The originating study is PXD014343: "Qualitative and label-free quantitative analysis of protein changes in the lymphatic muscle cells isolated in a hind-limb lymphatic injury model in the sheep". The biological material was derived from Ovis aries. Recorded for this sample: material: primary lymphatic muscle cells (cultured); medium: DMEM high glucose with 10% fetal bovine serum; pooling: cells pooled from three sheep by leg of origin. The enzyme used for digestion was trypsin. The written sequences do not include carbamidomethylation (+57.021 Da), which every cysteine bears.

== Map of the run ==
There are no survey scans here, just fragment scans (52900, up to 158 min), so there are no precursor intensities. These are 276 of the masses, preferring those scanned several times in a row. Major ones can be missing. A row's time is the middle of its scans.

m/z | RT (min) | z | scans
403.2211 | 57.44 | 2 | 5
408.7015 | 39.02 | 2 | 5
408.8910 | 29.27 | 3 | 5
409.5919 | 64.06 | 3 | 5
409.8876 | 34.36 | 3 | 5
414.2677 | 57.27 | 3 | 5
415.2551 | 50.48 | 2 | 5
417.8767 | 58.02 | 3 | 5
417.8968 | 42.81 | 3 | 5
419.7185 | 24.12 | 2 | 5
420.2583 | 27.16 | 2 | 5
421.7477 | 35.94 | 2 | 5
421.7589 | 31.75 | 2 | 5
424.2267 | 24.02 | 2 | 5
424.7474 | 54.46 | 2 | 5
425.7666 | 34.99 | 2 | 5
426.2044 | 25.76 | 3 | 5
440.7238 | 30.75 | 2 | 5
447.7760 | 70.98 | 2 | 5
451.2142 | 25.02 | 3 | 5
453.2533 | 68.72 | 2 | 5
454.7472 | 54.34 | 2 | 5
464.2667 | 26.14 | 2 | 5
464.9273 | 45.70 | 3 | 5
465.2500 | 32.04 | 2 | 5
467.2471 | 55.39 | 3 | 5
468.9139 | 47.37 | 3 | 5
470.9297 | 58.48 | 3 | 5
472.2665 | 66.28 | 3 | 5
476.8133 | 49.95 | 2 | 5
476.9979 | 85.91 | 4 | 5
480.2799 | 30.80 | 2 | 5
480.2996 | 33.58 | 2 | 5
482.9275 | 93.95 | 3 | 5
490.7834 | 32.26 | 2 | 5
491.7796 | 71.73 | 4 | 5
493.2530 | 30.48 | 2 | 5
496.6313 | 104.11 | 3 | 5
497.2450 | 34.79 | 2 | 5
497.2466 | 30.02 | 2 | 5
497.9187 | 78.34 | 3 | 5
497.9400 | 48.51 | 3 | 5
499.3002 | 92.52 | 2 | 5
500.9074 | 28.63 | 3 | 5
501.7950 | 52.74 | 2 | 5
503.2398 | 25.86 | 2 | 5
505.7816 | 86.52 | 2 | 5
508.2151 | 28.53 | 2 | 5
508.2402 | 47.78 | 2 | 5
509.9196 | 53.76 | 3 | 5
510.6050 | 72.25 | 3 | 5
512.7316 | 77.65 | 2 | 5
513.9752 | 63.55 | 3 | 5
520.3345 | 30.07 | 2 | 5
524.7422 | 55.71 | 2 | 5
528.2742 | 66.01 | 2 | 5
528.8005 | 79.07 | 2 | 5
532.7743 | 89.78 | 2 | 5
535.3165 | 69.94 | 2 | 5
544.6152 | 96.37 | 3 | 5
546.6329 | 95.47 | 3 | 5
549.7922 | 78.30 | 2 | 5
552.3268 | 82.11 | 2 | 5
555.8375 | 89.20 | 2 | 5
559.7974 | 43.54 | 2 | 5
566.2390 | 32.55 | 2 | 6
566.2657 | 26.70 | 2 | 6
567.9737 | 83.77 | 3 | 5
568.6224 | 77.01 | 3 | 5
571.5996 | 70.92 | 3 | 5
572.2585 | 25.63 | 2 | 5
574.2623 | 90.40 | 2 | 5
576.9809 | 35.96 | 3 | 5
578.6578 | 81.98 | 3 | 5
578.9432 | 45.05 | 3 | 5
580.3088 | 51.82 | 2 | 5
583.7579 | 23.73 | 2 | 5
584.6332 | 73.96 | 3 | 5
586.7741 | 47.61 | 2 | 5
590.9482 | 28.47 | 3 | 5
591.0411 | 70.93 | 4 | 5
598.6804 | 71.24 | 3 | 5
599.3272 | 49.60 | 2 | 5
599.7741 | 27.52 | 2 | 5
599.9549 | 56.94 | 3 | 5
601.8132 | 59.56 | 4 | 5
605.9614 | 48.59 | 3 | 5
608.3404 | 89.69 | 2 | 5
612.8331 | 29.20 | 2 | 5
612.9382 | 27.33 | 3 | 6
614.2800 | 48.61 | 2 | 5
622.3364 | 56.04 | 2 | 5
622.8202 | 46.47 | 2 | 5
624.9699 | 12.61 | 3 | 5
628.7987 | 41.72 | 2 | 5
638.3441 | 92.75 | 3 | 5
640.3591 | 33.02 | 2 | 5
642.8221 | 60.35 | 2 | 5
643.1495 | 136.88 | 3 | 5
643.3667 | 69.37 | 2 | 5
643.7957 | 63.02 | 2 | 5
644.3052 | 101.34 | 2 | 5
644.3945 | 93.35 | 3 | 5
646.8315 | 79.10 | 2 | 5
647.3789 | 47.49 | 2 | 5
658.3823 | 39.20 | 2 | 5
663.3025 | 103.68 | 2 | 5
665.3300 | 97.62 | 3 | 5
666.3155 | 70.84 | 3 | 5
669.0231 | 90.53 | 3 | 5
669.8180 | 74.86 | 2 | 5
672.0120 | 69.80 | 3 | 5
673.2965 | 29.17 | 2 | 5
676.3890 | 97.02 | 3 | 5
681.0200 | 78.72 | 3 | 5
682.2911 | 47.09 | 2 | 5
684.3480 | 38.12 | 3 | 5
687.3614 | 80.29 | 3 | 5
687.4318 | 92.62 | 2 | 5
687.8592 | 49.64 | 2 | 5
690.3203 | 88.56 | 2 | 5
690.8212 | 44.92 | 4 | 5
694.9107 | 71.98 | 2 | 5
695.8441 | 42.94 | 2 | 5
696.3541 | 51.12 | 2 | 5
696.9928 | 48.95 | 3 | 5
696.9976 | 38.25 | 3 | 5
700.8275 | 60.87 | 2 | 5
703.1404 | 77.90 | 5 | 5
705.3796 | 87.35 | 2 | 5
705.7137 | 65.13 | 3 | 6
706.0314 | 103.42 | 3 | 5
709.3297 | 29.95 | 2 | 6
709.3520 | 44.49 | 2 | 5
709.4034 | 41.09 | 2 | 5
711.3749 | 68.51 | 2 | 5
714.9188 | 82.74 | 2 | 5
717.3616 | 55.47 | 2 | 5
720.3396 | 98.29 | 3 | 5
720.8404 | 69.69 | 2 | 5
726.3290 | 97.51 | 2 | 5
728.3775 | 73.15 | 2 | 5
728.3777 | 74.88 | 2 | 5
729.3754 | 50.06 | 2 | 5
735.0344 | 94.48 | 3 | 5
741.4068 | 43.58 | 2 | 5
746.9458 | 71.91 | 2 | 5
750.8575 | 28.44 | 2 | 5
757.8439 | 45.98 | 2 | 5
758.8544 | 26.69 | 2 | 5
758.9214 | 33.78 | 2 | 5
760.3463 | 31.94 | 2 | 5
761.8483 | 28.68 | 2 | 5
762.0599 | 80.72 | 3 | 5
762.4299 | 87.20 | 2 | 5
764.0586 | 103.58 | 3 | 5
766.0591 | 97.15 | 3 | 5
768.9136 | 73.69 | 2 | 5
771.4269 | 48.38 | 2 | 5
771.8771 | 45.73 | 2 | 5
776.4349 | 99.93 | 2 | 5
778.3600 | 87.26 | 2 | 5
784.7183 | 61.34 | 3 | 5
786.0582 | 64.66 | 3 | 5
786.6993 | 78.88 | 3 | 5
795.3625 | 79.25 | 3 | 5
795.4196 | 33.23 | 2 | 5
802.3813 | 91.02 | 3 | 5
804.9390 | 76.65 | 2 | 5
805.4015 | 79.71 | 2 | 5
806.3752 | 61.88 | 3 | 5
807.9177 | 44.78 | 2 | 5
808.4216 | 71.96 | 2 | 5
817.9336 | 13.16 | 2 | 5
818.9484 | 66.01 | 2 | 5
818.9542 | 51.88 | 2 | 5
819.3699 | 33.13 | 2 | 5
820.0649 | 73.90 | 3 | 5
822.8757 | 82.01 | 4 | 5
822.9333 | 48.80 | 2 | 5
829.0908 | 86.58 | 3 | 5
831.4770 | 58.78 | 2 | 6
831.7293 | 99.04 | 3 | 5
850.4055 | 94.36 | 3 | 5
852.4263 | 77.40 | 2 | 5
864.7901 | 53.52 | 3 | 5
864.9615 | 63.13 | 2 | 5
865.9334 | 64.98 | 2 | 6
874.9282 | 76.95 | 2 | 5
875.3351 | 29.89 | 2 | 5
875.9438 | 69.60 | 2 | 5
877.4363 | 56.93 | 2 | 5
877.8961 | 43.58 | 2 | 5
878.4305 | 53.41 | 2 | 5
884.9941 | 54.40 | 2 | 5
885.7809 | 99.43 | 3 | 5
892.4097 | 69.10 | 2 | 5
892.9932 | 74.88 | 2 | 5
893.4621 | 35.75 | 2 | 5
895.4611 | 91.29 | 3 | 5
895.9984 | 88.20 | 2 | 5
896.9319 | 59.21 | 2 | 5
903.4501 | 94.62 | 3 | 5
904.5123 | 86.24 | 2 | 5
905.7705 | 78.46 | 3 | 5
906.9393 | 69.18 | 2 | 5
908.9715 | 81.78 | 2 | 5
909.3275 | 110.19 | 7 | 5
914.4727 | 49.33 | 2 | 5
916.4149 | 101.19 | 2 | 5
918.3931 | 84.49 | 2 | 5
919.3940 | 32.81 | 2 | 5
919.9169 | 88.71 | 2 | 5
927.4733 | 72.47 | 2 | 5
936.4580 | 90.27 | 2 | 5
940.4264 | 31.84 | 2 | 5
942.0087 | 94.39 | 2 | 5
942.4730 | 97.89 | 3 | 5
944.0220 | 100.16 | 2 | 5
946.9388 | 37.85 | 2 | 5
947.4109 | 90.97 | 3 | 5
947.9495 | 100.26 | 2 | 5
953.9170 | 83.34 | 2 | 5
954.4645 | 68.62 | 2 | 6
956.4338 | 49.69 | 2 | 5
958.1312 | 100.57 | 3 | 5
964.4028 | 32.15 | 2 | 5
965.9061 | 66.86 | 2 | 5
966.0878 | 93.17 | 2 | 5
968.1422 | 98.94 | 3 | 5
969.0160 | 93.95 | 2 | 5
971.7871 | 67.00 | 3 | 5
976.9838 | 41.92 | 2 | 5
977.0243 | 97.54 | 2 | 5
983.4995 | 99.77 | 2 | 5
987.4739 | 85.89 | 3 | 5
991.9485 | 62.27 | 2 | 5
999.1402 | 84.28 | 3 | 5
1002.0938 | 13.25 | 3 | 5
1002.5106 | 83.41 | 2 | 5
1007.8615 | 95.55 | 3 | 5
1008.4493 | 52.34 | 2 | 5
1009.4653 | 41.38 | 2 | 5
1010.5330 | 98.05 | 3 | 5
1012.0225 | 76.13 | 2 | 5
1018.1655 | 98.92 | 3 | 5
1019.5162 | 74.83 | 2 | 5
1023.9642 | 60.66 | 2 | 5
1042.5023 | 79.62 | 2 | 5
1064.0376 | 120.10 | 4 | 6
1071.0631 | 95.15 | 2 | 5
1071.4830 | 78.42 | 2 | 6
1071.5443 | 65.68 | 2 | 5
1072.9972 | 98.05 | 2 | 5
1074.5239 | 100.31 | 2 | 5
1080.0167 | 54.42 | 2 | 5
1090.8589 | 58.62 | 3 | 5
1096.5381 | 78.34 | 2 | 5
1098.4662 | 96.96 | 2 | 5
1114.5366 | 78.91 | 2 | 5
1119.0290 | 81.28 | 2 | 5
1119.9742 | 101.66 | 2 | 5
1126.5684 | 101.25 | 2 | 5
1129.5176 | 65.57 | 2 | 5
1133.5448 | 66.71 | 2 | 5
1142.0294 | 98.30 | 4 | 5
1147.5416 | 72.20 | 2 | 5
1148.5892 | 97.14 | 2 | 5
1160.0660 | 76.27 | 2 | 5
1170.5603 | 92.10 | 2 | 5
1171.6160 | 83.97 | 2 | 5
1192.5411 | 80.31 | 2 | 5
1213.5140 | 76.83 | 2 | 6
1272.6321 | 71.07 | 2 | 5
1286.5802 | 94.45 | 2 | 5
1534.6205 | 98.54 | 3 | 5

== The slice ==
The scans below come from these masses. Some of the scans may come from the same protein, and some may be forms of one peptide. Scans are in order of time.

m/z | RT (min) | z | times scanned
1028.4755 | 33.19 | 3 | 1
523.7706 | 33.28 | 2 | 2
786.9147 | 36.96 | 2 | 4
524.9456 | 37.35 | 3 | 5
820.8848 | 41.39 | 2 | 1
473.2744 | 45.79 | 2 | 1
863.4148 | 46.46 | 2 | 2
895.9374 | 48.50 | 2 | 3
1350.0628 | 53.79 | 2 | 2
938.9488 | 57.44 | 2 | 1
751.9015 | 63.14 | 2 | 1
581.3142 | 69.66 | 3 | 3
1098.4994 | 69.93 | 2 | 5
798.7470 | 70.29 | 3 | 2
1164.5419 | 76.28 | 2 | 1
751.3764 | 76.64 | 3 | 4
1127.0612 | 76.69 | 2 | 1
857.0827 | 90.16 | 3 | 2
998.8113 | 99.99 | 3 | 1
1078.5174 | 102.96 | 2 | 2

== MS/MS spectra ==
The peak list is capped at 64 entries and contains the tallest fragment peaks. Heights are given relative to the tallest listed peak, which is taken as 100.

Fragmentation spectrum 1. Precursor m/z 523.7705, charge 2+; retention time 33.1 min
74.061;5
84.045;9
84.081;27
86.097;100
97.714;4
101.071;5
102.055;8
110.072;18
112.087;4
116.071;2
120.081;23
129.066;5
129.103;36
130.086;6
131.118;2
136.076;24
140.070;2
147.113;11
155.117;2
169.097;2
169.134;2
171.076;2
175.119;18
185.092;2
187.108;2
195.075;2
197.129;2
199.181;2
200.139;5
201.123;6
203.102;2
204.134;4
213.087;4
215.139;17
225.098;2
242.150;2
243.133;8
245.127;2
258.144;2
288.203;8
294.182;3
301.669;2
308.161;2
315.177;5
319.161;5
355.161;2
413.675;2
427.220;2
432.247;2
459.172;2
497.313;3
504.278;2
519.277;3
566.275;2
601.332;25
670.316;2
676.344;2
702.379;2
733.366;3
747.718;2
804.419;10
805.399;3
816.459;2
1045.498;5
Matches:
#1 LEADVSLGDK (prob. 0.98)
Source protein: PDZ domain-containing protein (JEQ12_008109, A0A835ZS56)
Fragment matches: y1 147.11 | y3 319.16 | y4 432.25 | y5 519.28 | y7 733.37 | y8 804.42 | b2 243.13 | y1-H2O 129.10 | y1-NH3 130.09 | a2 215.14 | int(SLG) 258.14 | imm. E-H2O 84.05 | imm. K-NH3 84.08 | imm. L/I 86.10 | imm. E 102.06

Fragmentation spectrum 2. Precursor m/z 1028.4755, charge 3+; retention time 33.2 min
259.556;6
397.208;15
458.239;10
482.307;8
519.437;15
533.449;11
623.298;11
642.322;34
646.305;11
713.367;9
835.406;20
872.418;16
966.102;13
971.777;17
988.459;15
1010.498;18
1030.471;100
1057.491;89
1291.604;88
Matches:
#1 GLPLADGSQGHGSGDVSAGQPHGEGTAPSPGER with an M+1 precursor (prob. 0.45)
#2 GLPLADGSQGHGSGDVSAGQ[+0.9840]PHGEGTAPSPGER (prob. 0.05)
#3 GLPLADGSQ[+0.9840]GHGSGDVSAGQPHGEGTAPSPGER (prob. 0.05)
Source protein: PDZ domain-containing protein (JEQ12_008109, A0A835ZS56), if the peptide is right
Fragment matches under the best match: y4 458.24 | y6 642.32 | y11 1057.49 | y13 1291.60 | y13 2+ 646.31 | int(PLAD) 397.21

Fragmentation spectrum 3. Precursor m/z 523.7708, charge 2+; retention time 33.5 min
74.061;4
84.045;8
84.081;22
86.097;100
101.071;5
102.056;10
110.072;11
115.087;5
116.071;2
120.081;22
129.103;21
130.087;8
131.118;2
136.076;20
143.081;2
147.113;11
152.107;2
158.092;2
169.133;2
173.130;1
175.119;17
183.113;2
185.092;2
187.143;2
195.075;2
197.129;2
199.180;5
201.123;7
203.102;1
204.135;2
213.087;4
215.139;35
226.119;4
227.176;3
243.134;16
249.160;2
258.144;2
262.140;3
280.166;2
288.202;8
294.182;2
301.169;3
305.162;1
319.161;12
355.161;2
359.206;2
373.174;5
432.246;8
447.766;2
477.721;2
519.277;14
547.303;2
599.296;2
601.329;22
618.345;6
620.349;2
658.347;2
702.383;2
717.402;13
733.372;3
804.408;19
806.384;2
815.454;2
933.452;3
Same precursor as scan 1 and at about the same time. The peaks in common include that scan's b2, y1, y3, y4, y5, y7 and y8.
Matches:
#1 LEADVSLGDK (prob. 0.99)
Source protein: PDZ domain-containing protein (JEQ12_008109, A0A835ZS56)
Fragment matches: y1 147.11 | y2 262.14 | y3 319.16 | y4 432.25 | y5 519.28 | y6 618.35 | y7 733.37 | y8 804.41 | y9 933.45 | b2 243.13 | y1-H2O 129.10 | y1-NH3 130.09 | a2 215.14 | int(SL-CO) 173.13 | int(SL-H2O) 183.11 | int(SL) 201.12 | int(SLG) 258.14 | int(ADVS) 373.17 | imm. E-H2O 84.05 | imm. K-NH3 84.08 | imm. L/I 86.10 | imm. E 102.06

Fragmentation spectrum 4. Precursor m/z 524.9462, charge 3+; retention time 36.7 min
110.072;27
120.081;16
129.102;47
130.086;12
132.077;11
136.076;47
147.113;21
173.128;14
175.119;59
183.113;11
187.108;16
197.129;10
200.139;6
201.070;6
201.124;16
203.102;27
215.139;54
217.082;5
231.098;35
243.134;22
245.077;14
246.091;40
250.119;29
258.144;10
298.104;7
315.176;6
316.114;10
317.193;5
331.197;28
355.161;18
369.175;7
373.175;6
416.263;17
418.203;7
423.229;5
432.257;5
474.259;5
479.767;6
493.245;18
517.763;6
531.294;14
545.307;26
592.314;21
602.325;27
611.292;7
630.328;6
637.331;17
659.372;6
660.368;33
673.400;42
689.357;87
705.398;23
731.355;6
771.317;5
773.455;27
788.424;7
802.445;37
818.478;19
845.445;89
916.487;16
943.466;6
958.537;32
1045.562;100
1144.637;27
Compared with scan 3, this peptide measures about 526.29 Da heavier. Shared peaks include that scan's b2. Shifted by that mass: scan 3's y1 to 673.40 (y6 here), y2 to 788.42 (y7 here), y3 to 845.45 (y8 here), y4 to 958.54 (y9 here), y5 to 1045.56 (y10 here).
Matches:
#1 LEADVSLGDKEVAAR (prob. 0.99)
Source protein: PDZ domain-containing protein (JEQ12_008109, A0A835ZS56)
Fragment matches: y1 175.12 | y3 317.19 | y4 416.26 | y5 545.31 | y6 673.40 | y7 788.42 | y8 845.45 | y8 2+ 423.23 | y9 958.54 | y9 2+ 479.77 | y10 1045.56 | y11 1144.64 | y12 2+ 630.33 | b2 243.13 | a2 215.14 | int(SLG) 258.14 | int(EAD-H2O) 298.10 | int(EAD) 316.11 | int(DKE-H2O) 355.16 | int(DKE) 373.18

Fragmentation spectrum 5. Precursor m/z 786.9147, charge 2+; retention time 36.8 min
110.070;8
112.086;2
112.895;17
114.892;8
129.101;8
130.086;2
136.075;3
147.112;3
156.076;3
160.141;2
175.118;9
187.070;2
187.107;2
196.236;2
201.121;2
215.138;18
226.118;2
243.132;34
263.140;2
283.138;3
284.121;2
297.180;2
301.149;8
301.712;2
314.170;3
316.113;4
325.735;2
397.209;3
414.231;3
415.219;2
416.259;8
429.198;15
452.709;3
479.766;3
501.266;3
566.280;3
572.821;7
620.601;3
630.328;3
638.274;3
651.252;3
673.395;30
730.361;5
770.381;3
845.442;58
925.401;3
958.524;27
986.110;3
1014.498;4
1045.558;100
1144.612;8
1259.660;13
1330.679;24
Same neutral mass as scan 4, in a different charge state and at about the same time. The peaks in common include scan 4's y1, y4, y6, y8, y9, y9 2+, y10 and y12 2+.
Matches:
#1 LEADVSLGDKEVAAR (prob. 0.99)
Source protein: PDZ domain-containing protein (JEQ12_008109, A0A835ZS56)
Fragment matches: y1 175.12 | y4 416.26 | y6 673.40 | y8 845.44 | y9 958.52 | y9 2+ 479.77 | y10 1045.56 | y11 2+ 572.82 | y12 1259.66 | y12 2+ 630.33 | y13 1330.68 | y14 2+ 730.36 | b2 243.13 | b3 314.17 | b4 429.20 | a2 215.14 | int(AD) 187.07 | int(VS) 187.11 | int(SL) 201.12 | int(GDK) 301.15 | int(EAD) 316.11 | int(LGDK) 414.23 | int(DVSL) 415.22 | imm. R-NH3 112.09

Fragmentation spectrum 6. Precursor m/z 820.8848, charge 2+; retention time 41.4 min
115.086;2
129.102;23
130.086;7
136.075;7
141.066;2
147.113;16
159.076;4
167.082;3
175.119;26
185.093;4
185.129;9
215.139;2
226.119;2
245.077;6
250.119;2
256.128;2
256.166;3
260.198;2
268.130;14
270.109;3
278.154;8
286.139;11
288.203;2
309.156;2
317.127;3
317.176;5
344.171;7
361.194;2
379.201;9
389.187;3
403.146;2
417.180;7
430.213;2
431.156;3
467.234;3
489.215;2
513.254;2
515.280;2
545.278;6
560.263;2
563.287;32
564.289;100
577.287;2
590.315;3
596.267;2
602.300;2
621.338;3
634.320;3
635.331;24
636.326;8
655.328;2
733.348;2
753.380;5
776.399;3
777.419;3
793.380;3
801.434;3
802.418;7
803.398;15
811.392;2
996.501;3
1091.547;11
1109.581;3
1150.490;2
Matches:
#1 GTEDELDKYSENLK (prob. 0.90)
Source protein: Tropomyosin 4 (TPM4, A0AC11C3M0)
Fragment matches: y1 147.11 | y2 260.20 | y5 590.32 | y6 753.38 | y8 996.50 | y9 1109.58 | b2 159.08 | b4 403.15 | y1-H2O 129.10 | y1-NH3 130.09 | b2-H2O 141.07 | b3-H2O 270.11 | imm. Y 136.08

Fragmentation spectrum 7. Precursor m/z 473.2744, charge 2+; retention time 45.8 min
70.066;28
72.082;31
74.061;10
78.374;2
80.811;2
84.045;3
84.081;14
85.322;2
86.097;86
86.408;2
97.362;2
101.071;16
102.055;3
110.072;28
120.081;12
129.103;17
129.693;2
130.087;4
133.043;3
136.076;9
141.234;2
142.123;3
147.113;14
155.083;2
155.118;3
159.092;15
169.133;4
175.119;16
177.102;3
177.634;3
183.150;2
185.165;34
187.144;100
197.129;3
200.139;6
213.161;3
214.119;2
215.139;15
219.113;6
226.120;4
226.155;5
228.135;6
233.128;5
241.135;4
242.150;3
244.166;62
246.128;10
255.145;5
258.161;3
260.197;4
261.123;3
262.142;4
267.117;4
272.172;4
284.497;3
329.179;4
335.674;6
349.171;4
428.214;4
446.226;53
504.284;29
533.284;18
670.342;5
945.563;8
Matches:
#1 TINIPYPK (prob. 0.70)
Source protein: Prolyl endopeptidase FAP (JEQ12_009573, A0A836D957), if the peptide is right
Fragment matches: y1 147.11 | y2 244.17 | y4 504.28 | b2 215.14 | b3 329.18 | y1-H2O 129.10 | y1-NH3 130.09 | y2-H2O 226.16 | b2-H2O 197.13 | a1 74.06 | a2 187.14 | int(IN-CO) 200.14 | int(IN) 228.14 | int(PY-CO) 233.13 | int(PY) 261.12 | imm. P 70.07 | imm. K-NH3 84.08 | imm. L/I 86.10 | imm. Y 136.08

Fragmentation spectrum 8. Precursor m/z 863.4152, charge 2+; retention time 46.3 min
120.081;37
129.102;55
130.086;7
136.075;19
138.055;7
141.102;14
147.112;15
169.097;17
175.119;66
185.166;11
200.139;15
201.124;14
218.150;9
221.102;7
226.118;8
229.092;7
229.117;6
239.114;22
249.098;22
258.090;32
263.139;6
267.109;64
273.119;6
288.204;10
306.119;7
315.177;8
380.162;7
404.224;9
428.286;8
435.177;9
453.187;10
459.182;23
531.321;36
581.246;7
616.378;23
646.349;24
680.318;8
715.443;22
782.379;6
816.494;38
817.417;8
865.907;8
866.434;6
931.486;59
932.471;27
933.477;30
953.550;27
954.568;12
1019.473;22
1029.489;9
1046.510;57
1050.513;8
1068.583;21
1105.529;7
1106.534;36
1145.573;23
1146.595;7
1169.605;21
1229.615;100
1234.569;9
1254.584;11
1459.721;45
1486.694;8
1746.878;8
Matches:
#1 APAPCPLSDAQGLDSAR (prob. 0.85)
Source protein: PDZ domain-containing protein (JEQ12_008109, A0A835ZS56)
Fragment matches: y1 175.12 | y8 817.42 | y10 1019.47 | y12 1229.62 | y14 1486.69 | b2 169.10 | y3-H2O 315.18 | a2 141.10
Probably co-isolated: HEWQVNGLDDIKDR, charge 2, m/z 862.92; its peaks: b2 267.11 | b3 453.19 | y4 531.32 | b4 581.25 | y5 646.35 | b5 680.32 | y8 931.49

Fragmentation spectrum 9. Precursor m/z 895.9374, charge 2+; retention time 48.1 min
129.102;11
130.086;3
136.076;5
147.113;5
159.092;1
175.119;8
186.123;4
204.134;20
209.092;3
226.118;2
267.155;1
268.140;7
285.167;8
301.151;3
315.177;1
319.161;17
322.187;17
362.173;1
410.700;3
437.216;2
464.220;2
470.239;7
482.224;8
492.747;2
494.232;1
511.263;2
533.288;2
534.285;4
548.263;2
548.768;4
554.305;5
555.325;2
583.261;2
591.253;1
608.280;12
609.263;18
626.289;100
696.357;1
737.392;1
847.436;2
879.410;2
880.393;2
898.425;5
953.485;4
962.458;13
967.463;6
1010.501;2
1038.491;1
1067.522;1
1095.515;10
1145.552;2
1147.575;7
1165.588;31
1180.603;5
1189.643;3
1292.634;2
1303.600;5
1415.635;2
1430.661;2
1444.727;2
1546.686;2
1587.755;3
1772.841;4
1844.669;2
Matches:
#1 QRPEDPPFQITYN[+0.9840]GK (prob. 0.99)
Source protein: Prolyl endopeptidase FAP (JEQ12_009573, A0A836D957)
Fragment matches: y1 147.11 | y2 204.13 | y3 319.16 | y4 482.22 | y6 696.36 | y10 1165.59 | b2 285.17 | b4 511.26 | b5 626.29 | b7 2+ 410.70 | b8 967.46 | b9 1095.52 | b9 2+ 548.26 | b13 1587.76 | y1-H2O 129.10 | y1-NH3 130.09 | y2-H2O 186.12 | y3-H2O 301.15 | y10-H2O 1147.58 | b2-H2O 267.16 | b2-NH3 268.14 | b4-NH3 494.23 | b5-H2O 608.28 | b5-NH3 609.26 | b11-NH3 1292.63 | a9 1067.52 | int(PPFQ) 470.24 | imm. Y 136.08

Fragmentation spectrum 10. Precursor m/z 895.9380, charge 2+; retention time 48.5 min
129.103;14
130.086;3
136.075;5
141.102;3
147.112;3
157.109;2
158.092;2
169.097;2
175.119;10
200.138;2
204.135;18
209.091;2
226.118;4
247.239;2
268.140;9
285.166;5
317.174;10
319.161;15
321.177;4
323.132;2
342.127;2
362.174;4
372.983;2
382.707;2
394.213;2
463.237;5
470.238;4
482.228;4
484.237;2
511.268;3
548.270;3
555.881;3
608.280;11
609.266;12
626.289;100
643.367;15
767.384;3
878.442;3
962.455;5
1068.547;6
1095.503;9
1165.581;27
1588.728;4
Same precursor as scan 9 and at about the same time. Shared peaks include scan 9's b5, b9, b9 2+, y1, y2, y3, y4 and y10.
Matches:
#1 QRPEDPPFQITYN[+0.9840]GK (prob. 0.99)
Source protein: Prolyl endopeptidase FAP (JEQ12_009573, A0A836D957)
Fragment matches: y1 147.11 | y2 204.14 | y3 319.16 | y4 482.23 | y9 1068.55 | y10 1165.58 | b2 285.17 | b4 511.27 | b5 626.29 | b8 2+ 484.24 | b9 1095.50 | b9 2+ 548.27 | y1-H2O 129.10 | y1-NH3 130.09 | b2-NH3 268.14 | b5-H2O 608.28 | b5-NH3 609.27 | int(PPFQ) 470.24 | imm. Y 136.08

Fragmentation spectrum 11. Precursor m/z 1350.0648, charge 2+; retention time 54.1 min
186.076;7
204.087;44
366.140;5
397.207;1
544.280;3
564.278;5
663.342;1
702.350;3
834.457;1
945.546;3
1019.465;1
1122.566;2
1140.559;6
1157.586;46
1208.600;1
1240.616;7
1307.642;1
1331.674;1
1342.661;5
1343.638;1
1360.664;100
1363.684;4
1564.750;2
Matches:
#1 DILN[+1540.5285]GTFSYK with an M+1 precursor (prob. 0.90)
Source protein: Prolyl endopeptidase FAP (JEQ12_009573, A0A836D957)
Fragment matches: y3 397.21 | y4 544.28 | y6 702.35 | ox HexNAc-H2O 186.08 | ox HexNAc 204.09 | ox HexHexNAc 366.14 | Y0 1157.59 | Y1 1360.66

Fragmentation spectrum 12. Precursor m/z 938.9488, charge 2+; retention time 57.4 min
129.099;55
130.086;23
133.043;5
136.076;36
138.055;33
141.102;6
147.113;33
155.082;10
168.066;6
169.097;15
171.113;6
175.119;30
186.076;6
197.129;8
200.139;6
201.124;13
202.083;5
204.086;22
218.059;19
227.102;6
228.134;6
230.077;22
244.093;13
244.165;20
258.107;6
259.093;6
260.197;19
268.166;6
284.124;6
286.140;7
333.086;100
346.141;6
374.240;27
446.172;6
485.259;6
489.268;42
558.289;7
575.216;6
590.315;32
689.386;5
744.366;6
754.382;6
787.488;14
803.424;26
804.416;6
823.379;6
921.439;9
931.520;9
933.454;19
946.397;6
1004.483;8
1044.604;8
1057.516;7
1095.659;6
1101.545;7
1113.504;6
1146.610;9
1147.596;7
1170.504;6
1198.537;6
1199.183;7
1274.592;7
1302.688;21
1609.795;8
Matches:
#1 CGDLEEELKNVTN[+0.9840]NLK (prob. 0.95)
Source protein: Tropomyosin 4 (TPM4, A0AC11C3M0)
Fragment matches: y1 147.11 | y2 260.20 | y3 374.24 | y4 489.27 | y5 590.32 | y6 689.39 | y7 803.42 | y8 931.52 | y9 1044.60 | y11 1302.69 | b2 218.06 | b3 333.09 | b4 446.17 | b5 575.22 | y1-NH3 130.09 | b10-H2O 1170.50 | a1 133.04 | int(NL-CO) 200.14 | int(VT) 201.12 | int(N[+0.9840]N-CO) 202.08 | int(NL) 228.13 | int(N[+0.9840]N) 230.08 | int(EE) 259.09 | int(GDL) 286.14

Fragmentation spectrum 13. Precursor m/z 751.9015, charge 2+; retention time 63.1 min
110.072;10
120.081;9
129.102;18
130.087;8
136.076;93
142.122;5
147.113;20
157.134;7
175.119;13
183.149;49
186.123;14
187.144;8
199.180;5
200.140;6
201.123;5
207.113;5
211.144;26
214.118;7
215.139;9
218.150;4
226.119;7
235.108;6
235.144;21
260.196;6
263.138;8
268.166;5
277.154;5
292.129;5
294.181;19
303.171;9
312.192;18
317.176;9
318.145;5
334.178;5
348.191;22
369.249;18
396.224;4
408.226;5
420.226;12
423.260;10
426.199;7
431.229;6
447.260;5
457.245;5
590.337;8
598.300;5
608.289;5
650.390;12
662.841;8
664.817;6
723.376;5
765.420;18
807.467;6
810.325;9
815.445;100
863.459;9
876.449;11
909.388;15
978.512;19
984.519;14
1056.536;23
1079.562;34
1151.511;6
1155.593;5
Matches:
#1 LAYVYQN[+0.9840]NIYLK (prob. 0.95)
Source protein: Prolyl endopeptidase FAP (JEQ12_009573, A0A836D957)
Fragment matches: y1 147.11 | y2 260.20 | y3 423.26 | y5 650.39 | y6 765.42 | y8 1056.54 | b3 348.19 | b4 447.26 | y1-H2O 129.10 | y1-NH3 130.09 | y7-NH3 876.45 | a2 157.13 | int(AYV) 334.18 | int(YVY) 426.20 | imm. Y 136.08

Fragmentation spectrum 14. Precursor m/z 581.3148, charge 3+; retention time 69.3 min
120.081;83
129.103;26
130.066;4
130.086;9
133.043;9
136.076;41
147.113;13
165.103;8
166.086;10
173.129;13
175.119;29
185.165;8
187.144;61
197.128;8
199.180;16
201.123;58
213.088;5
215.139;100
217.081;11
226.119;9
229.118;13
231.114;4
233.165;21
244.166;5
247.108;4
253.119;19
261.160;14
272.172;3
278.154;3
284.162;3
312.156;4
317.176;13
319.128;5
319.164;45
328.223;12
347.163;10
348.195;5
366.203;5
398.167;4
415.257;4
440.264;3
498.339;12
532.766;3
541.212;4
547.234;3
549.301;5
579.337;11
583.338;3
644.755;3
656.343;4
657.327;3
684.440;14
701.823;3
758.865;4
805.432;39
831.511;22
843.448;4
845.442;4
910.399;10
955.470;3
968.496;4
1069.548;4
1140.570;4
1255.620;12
Matches:
#1 IFIIDATYPEHIGPR (prob. 0.99)
Source protein: Prolyl endopeptidase FAP (JEQ12_009573, A0A836D957)
Fragment matches: y1 175.12 | y2 272.17 | y3 2+ 165.10 | y5 579.34 | y7 805.43 | y8 968.50 | y9 1069.55 | b2 261.16 | a2 233.17 | imm. F 120.08 | imm. Y 136.08

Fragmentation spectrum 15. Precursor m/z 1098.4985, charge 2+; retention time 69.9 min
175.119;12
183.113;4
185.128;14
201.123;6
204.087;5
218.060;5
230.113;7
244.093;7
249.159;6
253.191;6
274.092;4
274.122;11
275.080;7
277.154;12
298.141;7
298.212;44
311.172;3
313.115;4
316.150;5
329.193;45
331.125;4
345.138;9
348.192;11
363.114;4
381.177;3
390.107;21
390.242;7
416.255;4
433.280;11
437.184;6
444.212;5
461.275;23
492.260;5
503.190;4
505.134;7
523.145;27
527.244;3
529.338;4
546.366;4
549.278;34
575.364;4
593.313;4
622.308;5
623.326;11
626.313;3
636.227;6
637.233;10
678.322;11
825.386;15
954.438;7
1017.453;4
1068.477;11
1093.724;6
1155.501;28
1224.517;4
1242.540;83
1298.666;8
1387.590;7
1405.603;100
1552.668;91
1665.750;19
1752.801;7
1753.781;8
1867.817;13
Matches:
#1 VTQDSLFYSSNEFEGYPGR (prob. 0.99)
Source protein: Prolyl endopeptidase FAP (JEQ12_009573, A0A836D957)
Fragment matches: y1 175.12 | y3 329.19 | y4 492.26 | y5 549.28 | y6 678.32 | y7 825.39 | y9 1068.48 | y10 1155.50 | y12 1405.60 | y13 1552.67 | y14 1665.75 | y15 1752.80 | b2 201.12 | b4 444.21 | b16 1867.82 | y11-H2O 1224.52 | y12-H2O 1387.59 | b2-H2O 183.11 | b3-H2O 311.17 | b6-H2O 626.31 | int(TQ) 230.11 | int(QD) 244.09 | int(DSL-H2O) 298.14 | int(QDS-H2O) 313.12 | int(DSL) 316.15 | int(QDS) 331.13 | int(TQD) 345.14 | int(SLF) 348.19

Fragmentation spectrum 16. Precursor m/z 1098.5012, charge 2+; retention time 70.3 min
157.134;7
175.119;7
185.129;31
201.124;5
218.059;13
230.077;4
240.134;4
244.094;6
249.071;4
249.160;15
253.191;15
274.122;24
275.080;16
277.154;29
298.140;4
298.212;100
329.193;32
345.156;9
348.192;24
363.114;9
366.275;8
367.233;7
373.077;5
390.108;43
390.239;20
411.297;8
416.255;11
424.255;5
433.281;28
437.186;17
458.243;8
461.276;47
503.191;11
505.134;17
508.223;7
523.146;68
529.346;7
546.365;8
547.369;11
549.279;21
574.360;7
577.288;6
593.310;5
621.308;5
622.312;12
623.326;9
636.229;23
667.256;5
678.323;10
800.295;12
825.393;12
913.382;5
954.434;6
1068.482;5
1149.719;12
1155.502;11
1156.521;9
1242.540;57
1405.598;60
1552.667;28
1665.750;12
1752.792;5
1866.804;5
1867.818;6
The same precursor as scan 15 and at about the same time. Recurring here: that scan's y6, y7, y9, y10, y12, y13, y14 and y15.
Matches:
#1 VTQDSLFYSSNEFEGYPGR (prob. 0.99)
Source protein: Prolyl endopeptidase FAP (JEQ12_009573, A0A836D957)
Fragment matches: y1 175.12 | y3 329.19 | y5 549.28 | y6 678.32 | y7 825.39 | y8 954.43 | y9 1068.48 | y10 1155.50 | y12 1405.60 | y13 1552.67 | y14 1665.75 | y15 1752.79 | b2 201.12 | b11 1242.54 | b16 1867.82 | int(SLF) 348.19

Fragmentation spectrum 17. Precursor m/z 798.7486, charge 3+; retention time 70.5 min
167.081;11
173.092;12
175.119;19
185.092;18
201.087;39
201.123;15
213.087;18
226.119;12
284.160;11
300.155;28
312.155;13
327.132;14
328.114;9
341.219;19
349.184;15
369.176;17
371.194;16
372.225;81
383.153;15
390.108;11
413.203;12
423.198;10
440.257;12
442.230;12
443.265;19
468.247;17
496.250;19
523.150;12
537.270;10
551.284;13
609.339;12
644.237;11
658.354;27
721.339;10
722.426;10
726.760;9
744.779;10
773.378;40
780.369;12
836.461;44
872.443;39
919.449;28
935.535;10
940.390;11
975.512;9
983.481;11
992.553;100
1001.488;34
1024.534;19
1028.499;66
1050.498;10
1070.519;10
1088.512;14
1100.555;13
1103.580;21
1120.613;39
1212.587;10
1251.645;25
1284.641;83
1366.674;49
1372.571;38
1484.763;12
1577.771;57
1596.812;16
Matches:
#1 EVAAPDVEVSLPSVEVDSQAPGAK (prob. 0.90)
Source protein: PDZ domain-containing protein (JEQ12_008109, A0A835ZS56)
Fragment matches: y4 372.23 | y5 443.27 | y7 658.35 | y8 773.38 | y9 872.44 | y10 1001.49 | y11 1100.56 | y13 1284.64 | y15 1484.76 | b3 300.16 | b4 371.19 | b5 468.25 | y10-H2O 983.48 | a2 201.12 | int(APG) 226.12 | int(PSV) 284.16 | int(PDV) 312.16 | int(PSVE) 413.20

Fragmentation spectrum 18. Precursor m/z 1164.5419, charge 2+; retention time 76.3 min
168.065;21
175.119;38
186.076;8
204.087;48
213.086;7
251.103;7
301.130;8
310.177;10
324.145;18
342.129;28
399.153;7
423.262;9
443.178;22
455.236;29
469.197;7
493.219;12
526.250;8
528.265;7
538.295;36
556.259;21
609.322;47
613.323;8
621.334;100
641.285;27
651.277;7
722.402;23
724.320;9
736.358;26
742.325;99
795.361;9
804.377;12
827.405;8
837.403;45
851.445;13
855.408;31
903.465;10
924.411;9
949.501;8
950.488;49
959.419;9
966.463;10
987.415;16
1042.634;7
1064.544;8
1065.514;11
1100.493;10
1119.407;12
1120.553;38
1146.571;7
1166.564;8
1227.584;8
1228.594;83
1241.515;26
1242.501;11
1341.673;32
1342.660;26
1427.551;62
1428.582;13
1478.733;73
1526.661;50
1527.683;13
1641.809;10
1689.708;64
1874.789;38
Matches:
#1 YSYTATYHIYDLTN[+0.9840]GEFIR (prob. 0.99)
Source protein: Prolyl endopeptidase FAP (JEQ12_009573, A0A836D957)
Fragment matches: y1 175.12 | y5 621.33 | y6 736.36 | y7 837.40 | y8 950.49 | y9 1065.51 | y10 1228.59 | y11 1341.67 | y12 1478.73 | y13 1641.81 | b2 251.10 | b8 987.42 | b9 1100.49 | a8 959.42

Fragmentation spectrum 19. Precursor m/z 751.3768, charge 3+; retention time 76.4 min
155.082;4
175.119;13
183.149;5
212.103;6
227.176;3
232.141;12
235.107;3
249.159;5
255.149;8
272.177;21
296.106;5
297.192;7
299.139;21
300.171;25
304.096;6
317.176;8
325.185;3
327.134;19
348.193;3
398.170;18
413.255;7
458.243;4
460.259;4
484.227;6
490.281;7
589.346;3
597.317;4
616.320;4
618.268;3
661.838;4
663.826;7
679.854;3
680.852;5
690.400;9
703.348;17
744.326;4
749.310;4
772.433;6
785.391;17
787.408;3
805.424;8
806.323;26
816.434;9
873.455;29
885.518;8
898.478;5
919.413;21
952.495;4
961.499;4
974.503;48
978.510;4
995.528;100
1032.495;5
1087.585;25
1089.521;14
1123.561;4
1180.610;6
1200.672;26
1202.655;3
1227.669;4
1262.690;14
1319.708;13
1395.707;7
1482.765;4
Matches:
#1 YYALVCYGPGLPISTLHDGR (prob. 0.99)
Source protein: Prolyl endopeptidase FAP (JEQ12_009573, A0A836D957)
Fragment matches: y1 175.12 | y2 232.14 | y4 484.23 | y7 785.39 | y8 898.48 | y9 995.53 | y12 1262.69 | y13 1319.71 | y14 1482.77 | b2 327.13 | b3 398.17 | y9-NH3 978.51 | a2 299.14 | int(GPG) 212.10 | int(GPGL) 325.19 | int(YAL) 348.19

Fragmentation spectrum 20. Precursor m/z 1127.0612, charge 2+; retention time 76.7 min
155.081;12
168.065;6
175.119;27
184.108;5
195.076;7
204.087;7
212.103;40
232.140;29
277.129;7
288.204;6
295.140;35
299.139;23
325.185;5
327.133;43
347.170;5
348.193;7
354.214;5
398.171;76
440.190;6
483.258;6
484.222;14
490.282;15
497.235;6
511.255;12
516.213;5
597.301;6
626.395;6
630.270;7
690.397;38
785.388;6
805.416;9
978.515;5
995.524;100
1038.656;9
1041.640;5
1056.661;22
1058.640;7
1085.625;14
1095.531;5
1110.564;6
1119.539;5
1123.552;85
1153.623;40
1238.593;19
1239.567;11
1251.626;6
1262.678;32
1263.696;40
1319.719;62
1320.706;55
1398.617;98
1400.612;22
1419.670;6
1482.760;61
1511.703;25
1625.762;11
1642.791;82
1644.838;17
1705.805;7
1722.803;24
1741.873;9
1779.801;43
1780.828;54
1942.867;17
Matches:
#1 YYALVCYGPGLPISTLHDGR with an M+1 precursor (prob. 0.99)
Source protein: Prolyl endopeptidase FAP (JEQ12_009573, A0A836D957)
Fragment matches: y1 175.12 | y2 232.14 | y3 347.17 | y4 484.22 | y5 597.30 | y7 785.39 | y9 995.52 | y12 1262.68 | y13 1319.72 | y14 1482.76 | y15 1642.79 | y16 1741.87 | b2 327.13 | b3 398.17 | b4 511.26 | y9-NH3 978.52 | y15-NH3 1625.76 | b11-H2O 1239.57 | a2 299.14 | a4 483.26 | int(GP) 155.08 | int(GPG) 212.10 | int(GPGL) 325.19 | int(YAL) 348.19

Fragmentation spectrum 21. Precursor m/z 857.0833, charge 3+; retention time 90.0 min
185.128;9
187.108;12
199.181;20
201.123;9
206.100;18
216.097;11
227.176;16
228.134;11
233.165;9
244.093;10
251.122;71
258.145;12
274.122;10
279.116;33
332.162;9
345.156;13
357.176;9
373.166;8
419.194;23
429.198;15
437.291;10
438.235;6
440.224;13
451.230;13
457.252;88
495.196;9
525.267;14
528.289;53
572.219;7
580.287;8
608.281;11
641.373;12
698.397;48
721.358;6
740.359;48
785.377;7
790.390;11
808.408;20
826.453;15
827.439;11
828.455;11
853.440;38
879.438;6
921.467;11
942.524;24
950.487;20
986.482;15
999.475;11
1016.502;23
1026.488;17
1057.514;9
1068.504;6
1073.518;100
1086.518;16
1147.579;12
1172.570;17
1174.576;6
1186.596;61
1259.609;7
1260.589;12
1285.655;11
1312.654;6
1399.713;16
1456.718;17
Matches:
#1 TGWAGGFFVSTPVFSHDTISYYK with an M+2 precursor (prob. 0.60)
Source protein: Prolyl endopeptidase FAP (JEQ12_009573, A0A836D957), if the peptide is right
Fragment matches: y8 1026.49 | y10 1260.59 | y12 1456.72 | b3 345.16

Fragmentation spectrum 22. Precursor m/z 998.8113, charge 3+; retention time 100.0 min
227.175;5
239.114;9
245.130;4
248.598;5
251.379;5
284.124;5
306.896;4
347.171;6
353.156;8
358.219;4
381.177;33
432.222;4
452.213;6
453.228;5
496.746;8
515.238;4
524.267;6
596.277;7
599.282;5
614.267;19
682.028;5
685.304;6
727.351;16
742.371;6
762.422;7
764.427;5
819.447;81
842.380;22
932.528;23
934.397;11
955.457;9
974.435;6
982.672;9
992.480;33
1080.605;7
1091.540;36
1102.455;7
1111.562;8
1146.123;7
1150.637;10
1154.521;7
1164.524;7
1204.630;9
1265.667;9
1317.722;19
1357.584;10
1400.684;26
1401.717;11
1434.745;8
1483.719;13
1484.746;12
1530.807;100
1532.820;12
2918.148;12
Matches:
#1 IIMVGDGATDMEACPPADAFIGFGGNVIR (prob. 0.90)
Source protein: Phosphoserine phosphatase (JEQ12_012564, A0A835ZTI3)
Fragment matches: y7 762.42 | y8 819.45 | y9 932.53 | y11 1150.64 | y12 1265.67 | y15 1530.81 | b2 227.18 | b3 358.22 | b10-H2O 955.46 | int(PAD) 284.12 | int(PPAD) 381.18 | int(PPADA) 452.21 | int(PPADAF) 599.28

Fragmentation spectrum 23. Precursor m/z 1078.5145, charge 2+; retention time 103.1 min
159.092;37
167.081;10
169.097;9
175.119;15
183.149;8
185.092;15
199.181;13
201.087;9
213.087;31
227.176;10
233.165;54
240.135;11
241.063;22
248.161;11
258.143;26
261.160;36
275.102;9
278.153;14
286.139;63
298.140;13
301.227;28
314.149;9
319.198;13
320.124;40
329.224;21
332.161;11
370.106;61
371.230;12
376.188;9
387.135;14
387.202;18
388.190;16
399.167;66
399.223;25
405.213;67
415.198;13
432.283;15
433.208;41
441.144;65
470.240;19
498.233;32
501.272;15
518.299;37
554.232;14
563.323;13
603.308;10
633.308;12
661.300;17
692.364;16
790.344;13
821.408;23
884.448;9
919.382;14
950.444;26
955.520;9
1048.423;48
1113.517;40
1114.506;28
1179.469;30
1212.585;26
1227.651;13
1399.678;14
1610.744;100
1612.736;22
Matches:
#1 IFN[+0.9840]GIPDWVYEEEMLATK (prob. 0.99)
Source protein: Prolyl endopeptidase FAP (JEQ12_009573, A0A836D957)
Fragment matches: y2 248.16 | y3 319.20 | y4 432.28 | y5 563.32 | y6 692.36 | y7 821.41 | y8 950.44 | y9 1113.52 | y10 1212.59 | y13 1610.74 | b2 261.16 | b3 376.19 | b4 433.21 | b4-H2O 415.20 | a2 233.17 | a4 405.21 | int(N[+0.9840]GI) 286.14 | int(FN[+0.9840]G) 320.12 | int(PDW) 399.17 | int(PDWV) 498.23 | int(PDWVY) 661.30 | int(PDWVYE) 790.34 | imm. W 159.09

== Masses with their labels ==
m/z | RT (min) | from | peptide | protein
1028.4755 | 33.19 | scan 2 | GLPLADGSQGHGSGDVSAGQPHGEGTAPSPGER with an M+1 precursor (only a guess) | PDZ domain-containing protein (A0A835ZS56), if the peptide is right
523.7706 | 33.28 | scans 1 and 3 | LEADVSLGDK | PDZ domain-containing protein (A0A835ZS56)
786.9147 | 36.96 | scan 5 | LEADVSLGDKEVAAR | PDZ domain-containing protein (A0A835ZS56)
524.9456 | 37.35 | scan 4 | LEADVSLGDKEVAAR | PDZ domain-containing protein (A0A835ZS56)
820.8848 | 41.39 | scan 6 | GTEDELDKYSENLK | TPM4
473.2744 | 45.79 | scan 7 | TINIPYPK (uncertain) | Prolyl endopeptidase FAP (A0A836D957), if the peptide is right
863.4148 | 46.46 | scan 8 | APAPCPLSDAQGLDSAR | PDZ domain-containing protein (A0A835ZS56)
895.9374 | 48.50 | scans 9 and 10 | QRPEDPPFQITYN[+0.9840]GK | Prolyl endopeptidase FAP (A0A836D957)
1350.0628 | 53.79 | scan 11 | DILN[+1540.5285]GTFSYK with an M+1 precursor | Prolyl endopeptidase FAP (A0A836D957)
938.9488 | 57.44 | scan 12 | CGDLEEELKNVTN[+0.9840]NLK | TPM4
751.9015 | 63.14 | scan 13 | LAYVYQN[+0.9840]NIYLK | Prolyl endopeptidase FAP (A0A836D957)
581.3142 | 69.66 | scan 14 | IFIIDATYPEHIGPR | Prolyl endopeptidase FAP (A0A836D957)
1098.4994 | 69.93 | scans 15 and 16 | VTQDSLFYSSNEFEGYPGR | Prolyl endopeptidase FAP (A0A836D957)
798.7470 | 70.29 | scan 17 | EVAAPDVEVSLPSVEVDSQAPGAK | PDZ domain-containing protein (A0A835ZS56)
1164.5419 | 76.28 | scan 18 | YSYTATYHIYDLTN[+0.9840]GEFIR | Prolyl endopeptidase FAP (A0A836D957)
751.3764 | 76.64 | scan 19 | YYALVCYGPGLPISTLHDGR | Prolyl endopeptidase FAP (A0A836D957)
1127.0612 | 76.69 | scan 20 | YYALVCYGPGLPISTLHDGR with an M+1 precursor | Prolyl endopeptidase FAP (A0A836D957)
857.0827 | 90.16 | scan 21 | TGWAGGFFVSTPVFSHDTISYYK with an M+2 precursor (uncertain) | Prolyl endopeptidase FAP (A0A836D957), if the peptide is right
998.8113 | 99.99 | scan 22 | IIMVGDGATDMEACPPADAFIGFGGNVIR | Phosphoserine phosphatase (A0A835ZTI3)
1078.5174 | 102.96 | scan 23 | IFN[+0.9840]GIPDWVYEEEMLATK | Prolyl endopeptidase FAP (A0A836D957)

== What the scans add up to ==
- Scans 1, 3, 4, 5, 8 and 17: 4 peptides of PDZ domain-containing protein (JEQ12_008109, A0A835ZS56). These scans cover residues 713-751 and 3461-3477 of its 4106 residues. Scan 2 may belong here too.
- Scans 6 and 12: 2 peptides of Tropomyosin 4 (TPM4, A0AC11C3M0). These scans cover residues 52-65 and 190-205 of its 284 residues.
- Scans 9, 10, 11, 13, 14, 15, 16, 18, 19, 20 and 23: 8 peptides of Prolyl endopeptidase FAP (JEQ12_009573, A0A836D957). These scans cover residues 46-55, 124-142, 162-188, 192-209, 264-278, 403-421 and 461-480 of its 760 residues. Scans 7 and 21 may belong here too.